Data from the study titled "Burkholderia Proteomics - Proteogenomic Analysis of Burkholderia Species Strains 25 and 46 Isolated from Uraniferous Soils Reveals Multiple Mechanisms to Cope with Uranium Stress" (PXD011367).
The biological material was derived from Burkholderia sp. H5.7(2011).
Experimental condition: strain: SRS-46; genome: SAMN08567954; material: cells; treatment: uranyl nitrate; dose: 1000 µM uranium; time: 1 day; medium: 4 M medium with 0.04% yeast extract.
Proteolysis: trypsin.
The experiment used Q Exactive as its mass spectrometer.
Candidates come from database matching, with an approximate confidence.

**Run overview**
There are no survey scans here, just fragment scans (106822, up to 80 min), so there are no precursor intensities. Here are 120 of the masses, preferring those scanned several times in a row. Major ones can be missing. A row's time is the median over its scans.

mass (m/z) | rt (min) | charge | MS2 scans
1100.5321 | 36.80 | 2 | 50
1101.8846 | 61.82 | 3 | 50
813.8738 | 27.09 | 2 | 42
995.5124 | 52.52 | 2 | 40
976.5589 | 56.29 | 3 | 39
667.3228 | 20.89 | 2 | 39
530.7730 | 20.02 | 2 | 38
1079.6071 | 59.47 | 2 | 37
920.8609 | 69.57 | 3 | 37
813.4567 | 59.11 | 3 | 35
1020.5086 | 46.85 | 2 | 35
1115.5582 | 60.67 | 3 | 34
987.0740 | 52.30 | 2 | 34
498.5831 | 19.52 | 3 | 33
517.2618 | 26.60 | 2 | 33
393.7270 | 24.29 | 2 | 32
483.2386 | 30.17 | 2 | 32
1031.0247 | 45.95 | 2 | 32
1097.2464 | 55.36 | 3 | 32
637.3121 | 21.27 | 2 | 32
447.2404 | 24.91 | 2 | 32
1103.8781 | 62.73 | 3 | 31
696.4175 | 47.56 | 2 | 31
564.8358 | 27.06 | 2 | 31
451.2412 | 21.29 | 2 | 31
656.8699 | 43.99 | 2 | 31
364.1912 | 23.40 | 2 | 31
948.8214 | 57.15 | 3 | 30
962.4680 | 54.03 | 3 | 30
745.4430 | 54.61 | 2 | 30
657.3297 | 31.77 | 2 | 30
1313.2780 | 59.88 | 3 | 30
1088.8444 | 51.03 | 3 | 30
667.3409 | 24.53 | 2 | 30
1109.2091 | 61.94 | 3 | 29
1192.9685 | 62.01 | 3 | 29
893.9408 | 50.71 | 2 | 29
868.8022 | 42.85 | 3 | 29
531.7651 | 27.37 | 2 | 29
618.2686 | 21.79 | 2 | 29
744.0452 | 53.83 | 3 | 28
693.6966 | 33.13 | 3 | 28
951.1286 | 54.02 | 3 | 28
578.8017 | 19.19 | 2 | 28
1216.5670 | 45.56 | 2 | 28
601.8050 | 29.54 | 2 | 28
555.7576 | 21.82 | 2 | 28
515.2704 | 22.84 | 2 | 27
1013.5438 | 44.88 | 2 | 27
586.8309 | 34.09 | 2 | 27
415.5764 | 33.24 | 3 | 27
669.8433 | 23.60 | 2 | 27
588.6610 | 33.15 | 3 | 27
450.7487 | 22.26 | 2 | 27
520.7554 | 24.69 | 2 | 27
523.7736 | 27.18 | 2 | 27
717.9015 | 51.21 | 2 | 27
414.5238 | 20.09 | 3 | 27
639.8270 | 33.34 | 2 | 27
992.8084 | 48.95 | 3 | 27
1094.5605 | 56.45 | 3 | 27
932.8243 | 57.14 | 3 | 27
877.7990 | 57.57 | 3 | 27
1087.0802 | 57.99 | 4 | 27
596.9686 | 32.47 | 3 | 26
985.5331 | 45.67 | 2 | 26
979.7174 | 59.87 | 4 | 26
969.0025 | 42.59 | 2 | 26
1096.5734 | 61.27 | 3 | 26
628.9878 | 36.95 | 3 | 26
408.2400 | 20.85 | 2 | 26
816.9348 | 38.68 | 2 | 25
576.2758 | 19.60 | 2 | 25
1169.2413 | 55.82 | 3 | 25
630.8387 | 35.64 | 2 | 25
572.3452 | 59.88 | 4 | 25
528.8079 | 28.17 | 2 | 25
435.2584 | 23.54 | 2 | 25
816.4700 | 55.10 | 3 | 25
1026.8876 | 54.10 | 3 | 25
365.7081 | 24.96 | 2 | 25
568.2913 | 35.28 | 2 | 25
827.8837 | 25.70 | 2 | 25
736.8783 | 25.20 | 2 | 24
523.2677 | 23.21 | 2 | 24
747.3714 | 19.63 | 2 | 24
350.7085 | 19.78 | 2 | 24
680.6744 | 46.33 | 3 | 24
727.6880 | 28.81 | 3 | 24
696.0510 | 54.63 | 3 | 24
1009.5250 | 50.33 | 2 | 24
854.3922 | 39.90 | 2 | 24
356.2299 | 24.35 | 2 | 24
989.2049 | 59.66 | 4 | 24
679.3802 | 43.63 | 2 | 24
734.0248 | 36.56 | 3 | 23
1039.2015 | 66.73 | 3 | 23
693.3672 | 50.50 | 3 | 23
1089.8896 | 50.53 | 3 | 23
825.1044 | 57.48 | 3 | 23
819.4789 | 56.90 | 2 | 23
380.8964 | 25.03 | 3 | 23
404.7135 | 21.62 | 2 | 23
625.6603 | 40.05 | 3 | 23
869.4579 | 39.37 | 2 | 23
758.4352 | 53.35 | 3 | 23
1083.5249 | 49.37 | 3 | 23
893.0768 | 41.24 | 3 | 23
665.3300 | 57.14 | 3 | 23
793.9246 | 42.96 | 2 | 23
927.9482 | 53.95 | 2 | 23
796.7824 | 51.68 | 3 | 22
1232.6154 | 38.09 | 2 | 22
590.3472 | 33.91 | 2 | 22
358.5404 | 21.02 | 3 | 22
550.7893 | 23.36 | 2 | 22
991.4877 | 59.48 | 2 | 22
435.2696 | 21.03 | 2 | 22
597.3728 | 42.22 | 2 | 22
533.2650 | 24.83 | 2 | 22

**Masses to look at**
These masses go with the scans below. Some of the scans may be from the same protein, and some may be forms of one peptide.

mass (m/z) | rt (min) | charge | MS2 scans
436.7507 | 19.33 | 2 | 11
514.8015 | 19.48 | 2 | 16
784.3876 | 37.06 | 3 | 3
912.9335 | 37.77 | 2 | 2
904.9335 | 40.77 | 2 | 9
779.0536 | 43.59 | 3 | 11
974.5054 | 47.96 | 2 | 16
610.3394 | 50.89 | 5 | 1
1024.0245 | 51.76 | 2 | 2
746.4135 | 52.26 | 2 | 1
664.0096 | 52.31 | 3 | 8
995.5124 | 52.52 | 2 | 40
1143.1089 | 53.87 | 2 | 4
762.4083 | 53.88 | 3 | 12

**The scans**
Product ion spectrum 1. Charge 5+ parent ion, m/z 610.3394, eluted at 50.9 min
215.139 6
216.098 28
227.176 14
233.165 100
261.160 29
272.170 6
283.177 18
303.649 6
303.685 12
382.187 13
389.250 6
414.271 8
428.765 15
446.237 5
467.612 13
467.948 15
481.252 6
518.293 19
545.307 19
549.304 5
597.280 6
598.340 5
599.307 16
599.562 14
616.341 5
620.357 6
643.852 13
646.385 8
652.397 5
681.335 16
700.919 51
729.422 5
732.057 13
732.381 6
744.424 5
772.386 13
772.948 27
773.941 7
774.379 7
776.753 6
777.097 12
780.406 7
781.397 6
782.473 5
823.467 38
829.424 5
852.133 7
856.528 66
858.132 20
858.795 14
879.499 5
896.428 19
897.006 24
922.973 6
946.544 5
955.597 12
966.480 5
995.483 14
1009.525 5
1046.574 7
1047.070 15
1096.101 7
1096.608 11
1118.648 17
Call: FLSQPFHVAEVFTGSPGKYVPLKETIR (prob. 0.90)
Protein: ATP synthase subunit beta (atpD, P42468, Burkholderia cepacia)
What each peak is:
a2: 233.165
y7: 856.528
y12++: 700.919
y15++: 823.467
b2: 261.160
int(SQ): 216.098
y14++: 772.948
y16++: 897.006
y23+++: 858.132
int(PGKYV): 545.307
y4: 518.293
int(PGK): 283.177
y9: 1118.648
int(PFHVAE): 681.335
y19++ isotope: 1047.070
y12+++ isotope: 467.948
y7++: 428.765
int(PFH): 382.187
y12+++: 467.612
b14-NH3++: 772.386
y8: 955.597
y20++ isotope: 1096.608
y5: 646.385
y20++: 1096.101
y19++: 1046.574
y21+++: 776.753
int(TI): 215.139
int(PFHV): 481.252
y3: 389.250
y11++: 652.397
y13++: 744.424
y15+++: 549.304
y17++: 946.544
y16+++: 598.340
b9-H2O: 1009.525
int(PGKY): 446.237

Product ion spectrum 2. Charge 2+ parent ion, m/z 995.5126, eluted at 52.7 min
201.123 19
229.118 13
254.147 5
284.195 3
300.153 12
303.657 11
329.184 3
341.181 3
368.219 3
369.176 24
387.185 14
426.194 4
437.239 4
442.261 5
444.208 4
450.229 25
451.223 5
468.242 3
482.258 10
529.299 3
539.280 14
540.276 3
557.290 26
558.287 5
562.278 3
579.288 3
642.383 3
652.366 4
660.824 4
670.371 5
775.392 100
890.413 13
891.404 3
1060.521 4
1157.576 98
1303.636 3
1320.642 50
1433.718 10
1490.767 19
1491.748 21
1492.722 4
Call: DIASLGIYPAVDPLDSTSR (prob. 0.98)
Protein: ATP synthase subunit beta (atpD, P42468, Burkholderia cepacia)
What each peak is:
y7: 775.392
y11: 1157.576
y12: 1320.642
b6: 557.290
y4: 450.229
b4-H2O: 369.176
a2: 201.123
b4: 387.185
b6-H2O: 539.280
b2: 229.118
y8: 890.413
b3: 300.153
b5-H2O: 482.258
y13: 1433.718
b7: 670.371
b7-H2O: 652.366
y10: 1060.521
y12++: 660.824
int(LGI): 284.195
y11++: 579.288
a6: 529.299
a7: 642.383

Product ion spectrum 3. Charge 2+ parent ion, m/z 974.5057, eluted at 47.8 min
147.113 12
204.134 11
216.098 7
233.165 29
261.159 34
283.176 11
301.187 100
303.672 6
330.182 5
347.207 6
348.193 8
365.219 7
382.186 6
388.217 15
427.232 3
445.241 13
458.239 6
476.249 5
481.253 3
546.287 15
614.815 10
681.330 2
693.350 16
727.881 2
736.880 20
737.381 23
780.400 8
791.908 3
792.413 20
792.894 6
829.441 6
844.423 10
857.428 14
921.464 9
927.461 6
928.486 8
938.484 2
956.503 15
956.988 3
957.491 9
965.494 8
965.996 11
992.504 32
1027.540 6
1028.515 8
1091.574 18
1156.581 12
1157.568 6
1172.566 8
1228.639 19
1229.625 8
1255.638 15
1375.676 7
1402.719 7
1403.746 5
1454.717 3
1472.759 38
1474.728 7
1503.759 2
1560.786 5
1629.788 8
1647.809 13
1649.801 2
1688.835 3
Call: FLSQPFHVAEVFTGSPGK (prob. 0.99)
Protein: ATP synthase subunit beta (atpD, P42468, Burkholderia cepacia)
What each peak is:
y3: 301.187
y14: 1472.759
b2: 261.159
y10: 992.504
a2: 233.165
y14++ isotope: 737.381
y14++: 736.880
y8: 792.413
y12: 1228.639
y11: 1091.574
y7: 693.350
b8: 956.503
y6: 546.287
b11: 1255.638
y4: 388.217
b7: 857.428
b15: 1647.809
y5: 445.241
y1: 147.113
b10: 1156.581
parent-NH3++: 965.996
y2: 204.134
y3-H2O: 283.176
y16++: 844.423
y12++: 614.815
y9: 921.464
b15-H2O: 1629.788
parent-H2O++: 965.494
b3: 348.193
int(SQ): 216.098
b12: 1402.719
y13: 1375.676
int(PFH): 382.186
b4-H2O: 458.239
b9: 1027.540
b14: 1560.786
b3-H2O: 330.182
b4: 476.249
y15-H2O++: 791.908
int(PFHV): 481.253
y14-H2O: 1454.717
y5-H2O: 427.232
b13: 1503.759
int(PFHVAE): 681.330
b8-H2O: 938.484
y14-H2O++: 727.881

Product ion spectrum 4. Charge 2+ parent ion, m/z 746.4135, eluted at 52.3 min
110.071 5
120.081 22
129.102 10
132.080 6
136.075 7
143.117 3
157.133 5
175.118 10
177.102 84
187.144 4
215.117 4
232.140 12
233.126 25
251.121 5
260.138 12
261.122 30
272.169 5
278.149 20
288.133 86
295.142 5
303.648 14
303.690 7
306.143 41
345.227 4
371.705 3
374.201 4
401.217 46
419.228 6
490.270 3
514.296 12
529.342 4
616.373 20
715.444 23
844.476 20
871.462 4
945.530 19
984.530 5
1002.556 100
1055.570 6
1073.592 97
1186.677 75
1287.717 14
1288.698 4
Call: (+57.02)-FTLAGTEVSALLGR (prob. 0.85); else anything else (prob. 0.15)
Protein: ATP synthase subunit beta (atpD, P42468, Burkholderia cepacia)
What each peak is:
y10: 1002.556
y11: 1073.592
b2-H2O: 288.133
a1: 177.102
y12: 1186.677
b3-H2O: 401.217
b2: 306.143
y7: 715.444
immonium F: 120.081
a2: 278.149
y6: 616.373
y8: 844.476
y9: 945.530
y13: 1287.717
y2: 232.140
y1: 175.118
y11-H2O: 1055.570
b3: 419.228
y10-H2O: 984.530
y5: 529.342
y3: 345.227
y2-NH3: 215.117
b4: 490.270

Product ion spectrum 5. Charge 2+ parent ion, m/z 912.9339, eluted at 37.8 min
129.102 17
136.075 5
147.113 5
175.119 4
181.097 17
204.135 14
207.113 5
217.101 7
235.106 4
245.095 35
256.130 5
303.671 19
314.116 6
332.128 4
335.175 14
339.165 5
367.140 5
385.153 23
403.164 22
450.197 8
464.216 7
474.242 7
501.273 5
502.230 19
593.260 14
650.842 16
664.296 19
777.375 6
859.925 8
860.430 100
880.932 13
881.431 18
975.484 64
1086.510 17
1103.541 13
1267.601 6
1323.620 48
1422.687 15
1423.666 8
Call: M(+15.99)PSAVGYQPTLAEEMGK (prob. 0.99)
Protein: ATP synthase subunit beta (atpD, P42468, Burkholderia cepacia)
What each peak is:
y8-H2O: 860.430
y9: 975.484
y12: 1323.620
b2: 245.095
b4-H2O: 385.153
b4: 403.164
b5: 502.230
y6: 664.296
parent-CH4SO++ isotope: 881.431
y1-H2O: 129.102
y10-NH3: 1086.510
b2-CH4SO: 181.097
y13: 1422.687
y3: 335.175
y2: 204.135
y5: 593.260
parent-CH4SO++: 880.932
y10: 1103.541
y4: 464.216
a2: 217.101
y7: 777.375
b3-H2O: 314.116
immonium Y: 136.075
b4-CH4SO: 339.165
y1: 147.113
int(PSA): 256.130
b3: 332.128

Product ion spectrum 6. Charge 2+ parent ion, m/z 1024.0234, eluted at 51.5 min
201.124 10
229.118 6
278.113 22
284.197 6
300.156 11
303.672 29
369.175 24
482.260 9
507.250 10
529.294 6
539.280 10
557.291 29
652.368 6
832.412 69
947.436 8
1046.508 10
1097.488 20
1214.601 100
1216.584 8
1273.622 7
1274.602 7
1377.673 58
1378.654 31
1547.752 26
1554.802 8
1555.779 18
Call: unknown

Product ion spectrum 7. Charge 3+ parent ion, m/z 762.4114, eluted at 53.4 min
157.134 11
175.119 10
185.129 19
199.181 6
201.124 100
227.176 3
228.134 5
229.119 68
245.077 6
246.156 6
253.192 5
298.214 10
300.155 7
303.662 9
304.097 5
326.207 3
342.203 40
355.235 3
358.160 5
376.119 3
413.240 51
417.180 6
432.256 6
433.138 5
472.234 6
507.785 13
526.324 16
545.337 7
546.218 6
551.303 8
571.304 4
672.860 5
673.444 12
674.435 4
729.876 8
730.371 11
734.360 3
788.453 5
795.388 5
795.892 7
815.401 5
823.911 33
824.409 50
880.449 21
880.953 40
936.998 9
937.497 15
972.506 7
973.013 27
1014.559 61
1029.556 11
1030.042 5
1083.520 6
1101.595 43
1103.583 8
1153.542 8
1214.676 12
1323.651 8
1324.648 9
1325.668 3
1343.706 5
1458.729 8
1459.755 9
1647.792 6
Call: DIIAILGMDELSPEDKLSVAR (prob. 0.99)
Protein: ATP synthase subunit beta (atpD, P42468, Burkholderia cepacia)
What each peak is:
a2: 201.124
b2: 229.119
y9: 1014.559
b4: 413.240
y15++ isotope: 824.409
y10: 1101.595
b3: 342.203
y16++ isotope: 880.953
y15++: 823.911
y16++: 880.449
int(IA): 185.129
b5: 526.324
y17++ isotope: 937.497
y9++: 507.785
y11: 1214.676
y6: 673.444
y13++ isotope: 730.371
int(IA-CO): 157.134
int(IIA): 298.214
y1: 175.119
y17++: 936.998
y10++: 551.303
y13++: 729.876
y13: 1458.729
y14++ isotope: 795.892
y18++: 972.506
y5: 545.337
int(DE): 245.077
y4: 432.256
int(II-CO): 199.181
y2: 246.156
int(LGMD): 417.180
y7: 788.453
y12: 1343.706
int(DEL): 358.160
int(GMD): 304.097
y15-NH3++: 815.401
y14++: 795.388
int(GMDE): 433.138
int(AILG): 355.235
int(II): 227.176
int(MDE): 376.119

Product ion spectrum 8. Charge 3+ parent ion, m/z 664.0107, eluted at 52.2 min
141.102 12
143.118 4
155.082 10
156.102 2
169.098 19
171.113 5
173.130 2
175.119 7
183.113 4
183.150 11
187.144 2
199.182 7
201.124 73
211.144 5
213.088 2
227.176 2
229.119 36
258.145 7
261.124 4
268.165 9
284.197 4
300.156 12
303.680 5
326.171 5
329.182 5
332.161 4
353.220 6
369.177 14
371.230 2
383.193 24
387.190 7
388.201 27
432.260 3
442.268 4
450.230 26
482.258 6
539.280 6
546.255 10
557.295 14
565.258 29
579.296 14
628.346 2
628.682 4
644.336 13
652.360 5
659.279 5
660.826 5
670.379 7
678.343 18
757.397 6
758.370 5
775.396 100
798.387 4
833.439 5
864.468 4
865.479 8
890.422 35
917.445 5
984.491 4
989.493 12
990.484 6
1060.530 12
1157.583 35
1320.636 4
The same neutral mass as scan 2, in a different charge state and at about the same time. Shared peaks include that scan's y4, y7, y8, y10, y11, y11++, y12 and y12++.
Call: DIASLGIYPAVDPLDSTSR (prob. 0.99)
Protein: ATP synthase subunit beta (atpD, P42468, Burkholderia cepacia)
What each peak is:
y7: 775.396
a2: 201.124
b2: 229.119
y8: 890.422
y11: 1157.583
y5: 565.258
y7++: 388.201
y4: 450.230
int(PAVD): 383.193
int(PA): 169.098
y6: 678.343
b4-H2O: 369.177
b6: 557.295
y11++: 579.296
y10: 1060.530
y9: 989.493
int(PA-CO): 141.102
b3: 300.156
int(PL-CO): 183.150
int(PAV): 268.165
y1: 175.119
b4: 387.190
int(SLG): 258.145
b7: 670.379
b5-H2O: 482.258
b6-H2O: 539.280
int(DPL): 326.171
y12++: 660.826
int(ASLG): 329.182
b8: 833.439
int(PL): 211.144
int(LG): 171.113
y7-NH3: 758.370
int(LG-CO): 143.118
y12: 1320.636
int(YP): 261.124
int(LGI): 284.197
int(YPA): 332.161
int(DP): 213.088
int(SLGI): 371.230

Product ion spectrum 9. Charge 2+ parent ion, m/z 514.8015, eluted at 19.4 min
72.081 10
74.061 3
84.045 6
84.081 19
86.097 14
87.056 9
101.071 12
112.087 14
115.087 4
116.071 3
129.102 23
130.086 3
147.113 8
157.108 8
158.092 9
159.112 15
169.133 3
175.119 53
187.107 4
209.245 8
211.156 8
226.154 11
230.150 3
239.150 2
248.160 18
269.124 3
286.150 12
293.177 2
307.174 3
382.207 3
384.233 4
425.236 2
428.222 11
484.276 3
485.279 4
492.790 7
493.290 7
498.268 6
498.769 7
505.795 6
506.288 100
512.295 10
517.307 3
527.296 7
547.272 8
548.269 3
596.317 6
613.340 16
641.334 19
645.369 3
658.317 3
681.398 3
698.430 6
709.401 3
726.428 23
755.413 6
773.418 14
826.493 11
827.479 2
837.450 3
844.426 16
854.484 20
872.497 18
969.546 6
Call: RVQQTLQR (prob. 0.99)
Protein: ATP synthase subunit beta (atpD, P42468, Burkholderia cepacia)
What each peak is:
parent-NH3++: 506.288
y1: 175.119
b6: 726.428
b7: 854.484
y7: 872.497
b5: 613.340
immonium L/I: 86.097
immonium R-NH3: 112.087
y6: 773.418
y2-NH3: 286.150
immonium Q: 101.071
a7: 826.493
immonium V: 72.081
b4: 512.295
y1-NH3: 158.092
y1-H2O: 157.108
a6: 698.430
parent-H2O++: 505.795
immonium Q-NH3: 84.045
y6-H2O: 755.413
b5-NH3: 596.317
b3: 384.233
b7-NH3: 837.450
b6-NH3: 709.401
y4: 517.307
immonium T: 74.061
b5++: 307.174
y5: 645.369
b2-NH3: 239.150

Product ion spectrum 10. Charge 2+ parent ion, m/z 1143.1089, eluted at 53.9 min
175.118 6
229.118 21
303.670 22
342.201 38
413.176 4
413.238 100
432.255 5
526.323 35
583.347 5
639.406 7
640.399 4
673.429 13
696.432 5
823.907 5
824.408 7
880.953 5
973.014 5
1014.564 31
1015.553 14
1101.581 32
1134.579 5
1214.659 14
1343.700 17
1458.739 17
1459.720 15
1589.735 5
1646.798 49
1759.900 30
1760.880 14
Same neutral mass as scan 7, at another charge and at about the same time. The peaks in common include that scan's y4, y6, y9, y10, y11, y12, y13 and y15++.
Call: DIIAILGMDELSPEDKLSVAR (prob. 0.99)
Protein: ATP synthase subunit beta (atpD, P42468, Burkholderia cepacia)
What each peak is:
b4: 413.238
y15: 1646.798
b3: 342.201
b5: 526.323
y10: 1101.581
y9: 1014.564
y16: 1759.900
b2: 229.118
y12: 1343.700
y13: 1458.739
y11: 1214.659
y6: 673.429
b6: 639.406
y15++ isotope: 824.408
y1: 175.118
b7: 696.432
y4: 432.255
y15++: 823.907
parent-NH3++: 1134.579

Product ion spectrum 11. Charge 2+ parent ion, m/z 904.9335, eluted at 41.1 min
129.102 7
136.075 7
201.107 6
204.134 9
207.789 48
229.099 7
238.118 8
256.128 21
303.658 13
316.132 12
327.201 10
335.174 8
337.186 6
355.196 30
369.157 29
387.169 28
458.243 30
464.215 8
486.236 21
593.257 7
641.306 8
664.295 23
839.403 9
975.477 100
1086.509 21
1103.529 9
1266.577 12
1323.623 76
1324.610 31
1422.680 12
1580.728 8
Against scan 5, this peptide measures about 16.00 Da lighter. Shared peaks include scan 5's y3, y4, y5, y6, y9, y10, y12 and y13. Moved by the same mass: that scan's b2 to 229.099, b3 to 316.132, b4 to 387.169, b5 to 486.236.
Call: MPSAVGYQPTLAEEMGK (prob. 0.99)
Protein: ATP synthase subunit beta (atpD, P42468, Burkholderia cepacia)
What each peak is:
y9: 975.477
y12: 1323.623
int(PSAV): 355.196
a5: 458.243
b4-H2O: 369.157
b4: 387.169
y6: 664.295
b5: 486.236
int(PSA): 256.128
y10-NH3: 1086.509
b3: 316.132
y13: 1422.680
y10: 1103.529
y16++: 839.403
y2: 204.134
int(PSA-H2O): 238.118
y3: 335.174
y4: 464.215
b2: 229.099
y5: 593.257
y1-H2O: 129.102
immonium Y: 136.075
a2: 201.107

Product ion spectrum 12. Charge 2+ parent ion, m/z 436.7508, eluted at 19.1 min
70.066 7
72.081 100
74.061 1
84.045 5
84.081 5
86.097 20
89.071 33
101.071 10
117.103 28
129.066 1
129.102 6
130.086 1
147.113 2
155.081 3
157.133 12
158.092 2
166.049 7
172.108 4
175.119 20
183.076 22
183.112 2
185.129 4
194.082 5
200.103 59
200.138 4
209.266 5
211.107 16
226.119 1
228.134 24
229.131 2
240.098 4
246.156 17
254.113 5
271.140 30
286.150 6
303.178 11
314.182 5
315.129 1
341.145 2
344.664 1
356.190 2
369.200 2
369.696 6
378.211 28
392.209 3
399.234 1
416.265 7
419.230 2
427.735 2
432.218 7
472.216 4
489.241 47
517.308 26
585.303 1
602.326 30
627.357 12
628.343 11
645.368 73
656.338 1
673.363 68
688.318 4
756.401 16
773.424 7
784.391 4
Compared with scan 9, this peptide measures about 156.10 Da lighter. Recurring here: scan 9's y1, y4, y5 and y6. Shifted by that mass: scan 9's b3 to 228.134 (b2 here), b4 to 356.190 (b3 here).
Call: VQQTLQR (prob. 0.99)
Protein: ATP synthase subunit beta (atpD, P42468, Burkholderia cepacia)
What each peak is:
immonium V: 72.081
y5: 645.368
y6-H2O++: 378.211
y4: 517.308
b2: 228.134
y1: 175.119
immonium L/I: 86.097
b2-NH3: 211.107
y6-NH3: 756.401
y5-H2O: 627.357
y2: 303.178
y5-NH3: 628.343
immonium Q: 101.071
y3: 416.265
y6: 773.424
y2-NH3: 286.150
immonium Q-NH3: 84.045
y5-H2O++: 314.182
a2: 200.138
y1-NH3: 158.092
b3: 356.190
y3-NH3: 399.234
immonium T: 74.061

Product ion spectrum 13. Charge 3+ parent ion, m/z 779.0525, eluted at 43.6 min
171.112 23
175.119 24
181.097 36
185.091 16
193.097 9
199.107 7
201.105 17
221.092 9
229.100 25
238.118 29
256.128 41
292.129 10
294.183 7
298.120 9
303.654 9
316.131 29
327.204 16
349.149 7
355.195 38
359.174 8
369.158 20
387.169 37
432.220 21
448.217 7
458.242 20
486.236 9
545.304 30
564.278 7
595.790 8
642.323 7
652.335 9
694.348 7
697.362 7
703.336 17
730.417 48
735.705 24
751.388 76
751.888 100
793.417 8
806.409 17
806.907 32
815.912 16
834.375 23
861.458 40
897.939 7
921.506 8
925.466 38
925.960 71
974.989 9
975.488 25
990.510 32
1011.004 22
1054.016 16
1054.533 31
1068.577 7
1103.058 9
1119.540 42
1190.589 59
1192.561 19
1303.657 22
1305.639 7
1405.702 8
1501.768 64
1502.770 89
Against scan 11, this peptide measures about 526.28 Da heavier. Recurring here: scan 11's b2, b3, b4 and b5. Moved by the same mass: that scan's y2 to 730.417 (y6 here), y3 to 861.458 (y7 here), y4 to 990.510 (y8 here), y5 to 1119.540 (y9 here), y6 to 1190.589 (y10 here).
Call: MPSAVGYQPTLAEEMGKLQER (prob. 0.99)
Protein: ATP synthase subunit beta (atpD, P42468, Burkholderia cepacia)
What each peak is:
y13++ isotope: 751.888
y13 isotope: 1502.770
y13++: 751.388
y16++ isotope: 925.960
y13: 1501.768
y10: 1190.589
y6: 730.417
y9: 1119.540
int(PSA): 256.128
y7: 861.458
y16++: 925.466
int(PSAV): 355.195
b4: 387.169
int(PT-H2O): 181.097
y8: 990.510
y14-NH3++: 806.907
y4: 545.304
b3: 316.131
int(PSA-H2O): 238.118
b2: 229.100
y1: 175.119
b8: 834.375
int(AV): 171.112
y11: 1303.657
y3: 432.220
b4-H2O: 369.158
a5: 458.242
a2: 201.105
y14-H2O++: 806.409
int(PS): 185.091
y19++: 1054.016
int(YQ): 292.129
int(GY): 221.092
b5: 486.236
y17++: 974.989
b3-H2O: 298.120
int(GY-CO): 193.097
y11++: 652.335
a4: 359.174
y10++: 595.790
int(VGYQ): 448.217
int(GYQ): 349.149
int(PT): 199.107
y12-NH3++: 694.348

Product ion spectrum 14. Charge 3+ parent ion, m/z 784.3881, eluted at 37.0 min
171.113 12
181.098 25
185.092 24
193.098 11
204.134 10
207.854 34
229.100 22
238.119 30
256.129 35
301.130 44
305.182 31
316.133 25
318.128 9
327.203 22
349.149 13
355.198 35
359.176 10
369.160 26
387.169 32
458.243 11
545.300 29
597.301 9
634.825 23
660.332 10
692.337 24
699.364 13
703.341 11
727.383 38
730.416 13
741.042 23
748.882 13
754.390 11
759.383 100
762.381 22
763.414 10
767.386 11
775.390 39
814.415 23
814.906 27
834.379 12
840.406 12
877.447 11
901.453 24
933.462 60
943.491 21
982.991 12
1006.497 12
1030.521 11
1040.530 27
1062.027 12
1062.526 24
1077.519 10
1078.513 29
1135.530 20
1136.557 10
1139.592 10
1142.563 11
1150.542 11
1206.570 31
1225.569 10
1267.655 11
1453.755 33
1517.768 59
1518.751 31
Against scan 13, this peptide measures about 16.01 Da heavier. Shared peaks include that scan's b2, b3, b4, b8, y4 and y6. Shifted by that mass, divided by the ion's charge: that scan's y7 to 877.447, y8 to 1006.497, y9 to 1135.530, y10 to 1206.570, y11++ to 660.332.
Call: MPSAVGYQPTLAEEM(+15.99)GKLQER (prob. 0.99)
Protein: ATP synthase subunit beta (atpD, P42468, Burkholderia cepacia)
What each peak is:
y13++: 759.383
y16++: 933.462
y13: 1517.768
y13-CH4SO++: 727.383
int(PSA): 256.129
int(PSAV): 355.198
y13-CH4SO: 1453.755
b4: 387.169
y10: 1206.570
int(PSA-H2O): 238.119
y4: 545.300
y14-NH3++: 814.906
b4-H2O: 369.160
b3: 316.133
y16-CH4SO++: 901.453
y19++ isotope: 1062.526
y14-H2O++: 814.415
b2: 229.100
y9: 1135.530
int(GYQ): 349.149
y6: 730.416
y17++: 982.991
b8: 834.379
y19++: 1062.027
y8: 1006.497
y7: 877.447
a4: 359.176
y11++: 660.332

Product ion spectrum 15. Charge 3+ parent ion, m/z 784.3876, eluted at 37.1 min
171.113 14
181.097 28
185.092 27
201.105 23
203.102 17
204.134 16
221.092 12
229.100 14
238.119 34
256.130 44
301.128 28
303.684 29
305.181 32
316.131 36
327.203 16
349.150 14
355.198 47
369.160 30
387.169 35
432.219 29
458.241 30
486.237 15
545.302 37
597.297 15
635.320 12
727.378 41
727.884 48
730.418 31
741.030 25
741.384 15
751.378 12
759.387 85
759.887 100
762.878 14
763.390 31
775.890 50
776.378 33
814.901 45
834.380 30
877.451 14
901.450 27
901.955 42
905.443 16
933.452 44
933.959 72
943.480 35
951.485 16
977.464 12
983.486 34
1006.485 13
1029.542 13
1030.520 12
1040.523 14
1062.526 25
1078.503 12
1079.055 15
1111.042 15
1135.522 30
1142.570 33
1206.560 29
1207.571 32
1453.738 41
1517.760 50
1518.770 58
Same precursor as scan 14 and at about the same time. The peaks in common include scan 14's y6, y7, y8, y9, y10, y13, y13++ and y16++.
Call: MPSAVGYQPTLAEEM(+15.99)GKLQER (prob. 0.99)
Protein: ATP synthase subunit beta (atpD, P42468, Burkholderia cepacia)
What each peak is:
y13++ isotope: 759.887
y13++: 759.387
y16++ isotope: 933.959
y13 isotope: 1518.770
y13: 1517.760
y13-CH4SO++ isotope: 727.884
int(PSAV): 355.198
y14-NH3++: 814.901
y16++: 933.452
int(PSA): 256.130
y16-CH4SO++ isotope: 901.955
y13-CH4SO++: 727.378
y4: 545.302
b3: 316.131
b4: 387.169
int(PSA-H2O): 238.119
y10-CH4SO: 1142.570
y10 isotope: 1207.571
y6: 730.418
a5: 458.241
y9: 1135.522
b4-H2O: 369.160
b8: 834.380
y3: 432.219
y10: 1206.560
y16-CH4SO++: 901.450
a2: 201.105
b5: 486.237
b2: 229.100
int(GYQ): 349.150
y7: 877.451
y8: 1006.485

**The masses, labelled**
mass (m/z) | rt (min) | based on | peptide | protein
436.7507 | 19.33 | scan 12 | VQQTLQR | atpD
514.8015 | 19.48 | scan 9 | RVQQTLQR | atpD
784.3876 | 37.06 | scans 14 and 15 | MPSAVGYQPTLAEEM(+15.99)GKLQER | atpD
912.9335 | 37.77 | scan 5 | M(+15.99)PSAVGYQPTLAEEMGK | atpD
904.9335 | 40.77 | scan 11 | MPSAVGYQPTLAEEMGK | atpD
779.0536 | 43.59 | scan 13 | MPSAVGYQPTLAEEMGKLQER | atpD
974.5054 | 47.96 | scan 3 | FLSQPFHVAEVFTGSPGK | atpD
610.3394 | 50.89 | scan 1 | FLSQPFHVAEVFTGSPGKYVPLKETIR | atpD
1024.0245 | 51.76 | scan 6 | unknown | -
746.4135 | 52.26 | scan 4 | (+57.02)-FTLAGTEVSALLGR | atpD
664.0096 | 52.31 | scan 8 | DIASLGIYPAVDPLDSTSR | atpD
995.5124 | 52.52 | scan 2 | DIASLGIYPAVDPLDSTSR | atpD
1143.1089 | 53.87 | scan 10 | DIIAILGMDELSPEDKLSVAR | atpD
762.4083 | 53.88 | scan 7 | DIIAILGMDELSPEDKLSVAR | atpD

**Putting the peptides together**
- Scans 1, 2, 3, 4, 5, 7, 8, 9, 10, 11, 12, 13, 14 and 15: 9 peptides of ATP synthase subunit beta (atpD, P42468, Burkholderia cepacia). These scans cover residues 250-284, 327-345, 362-369, 375-395 and 402-428 of its 463 residues.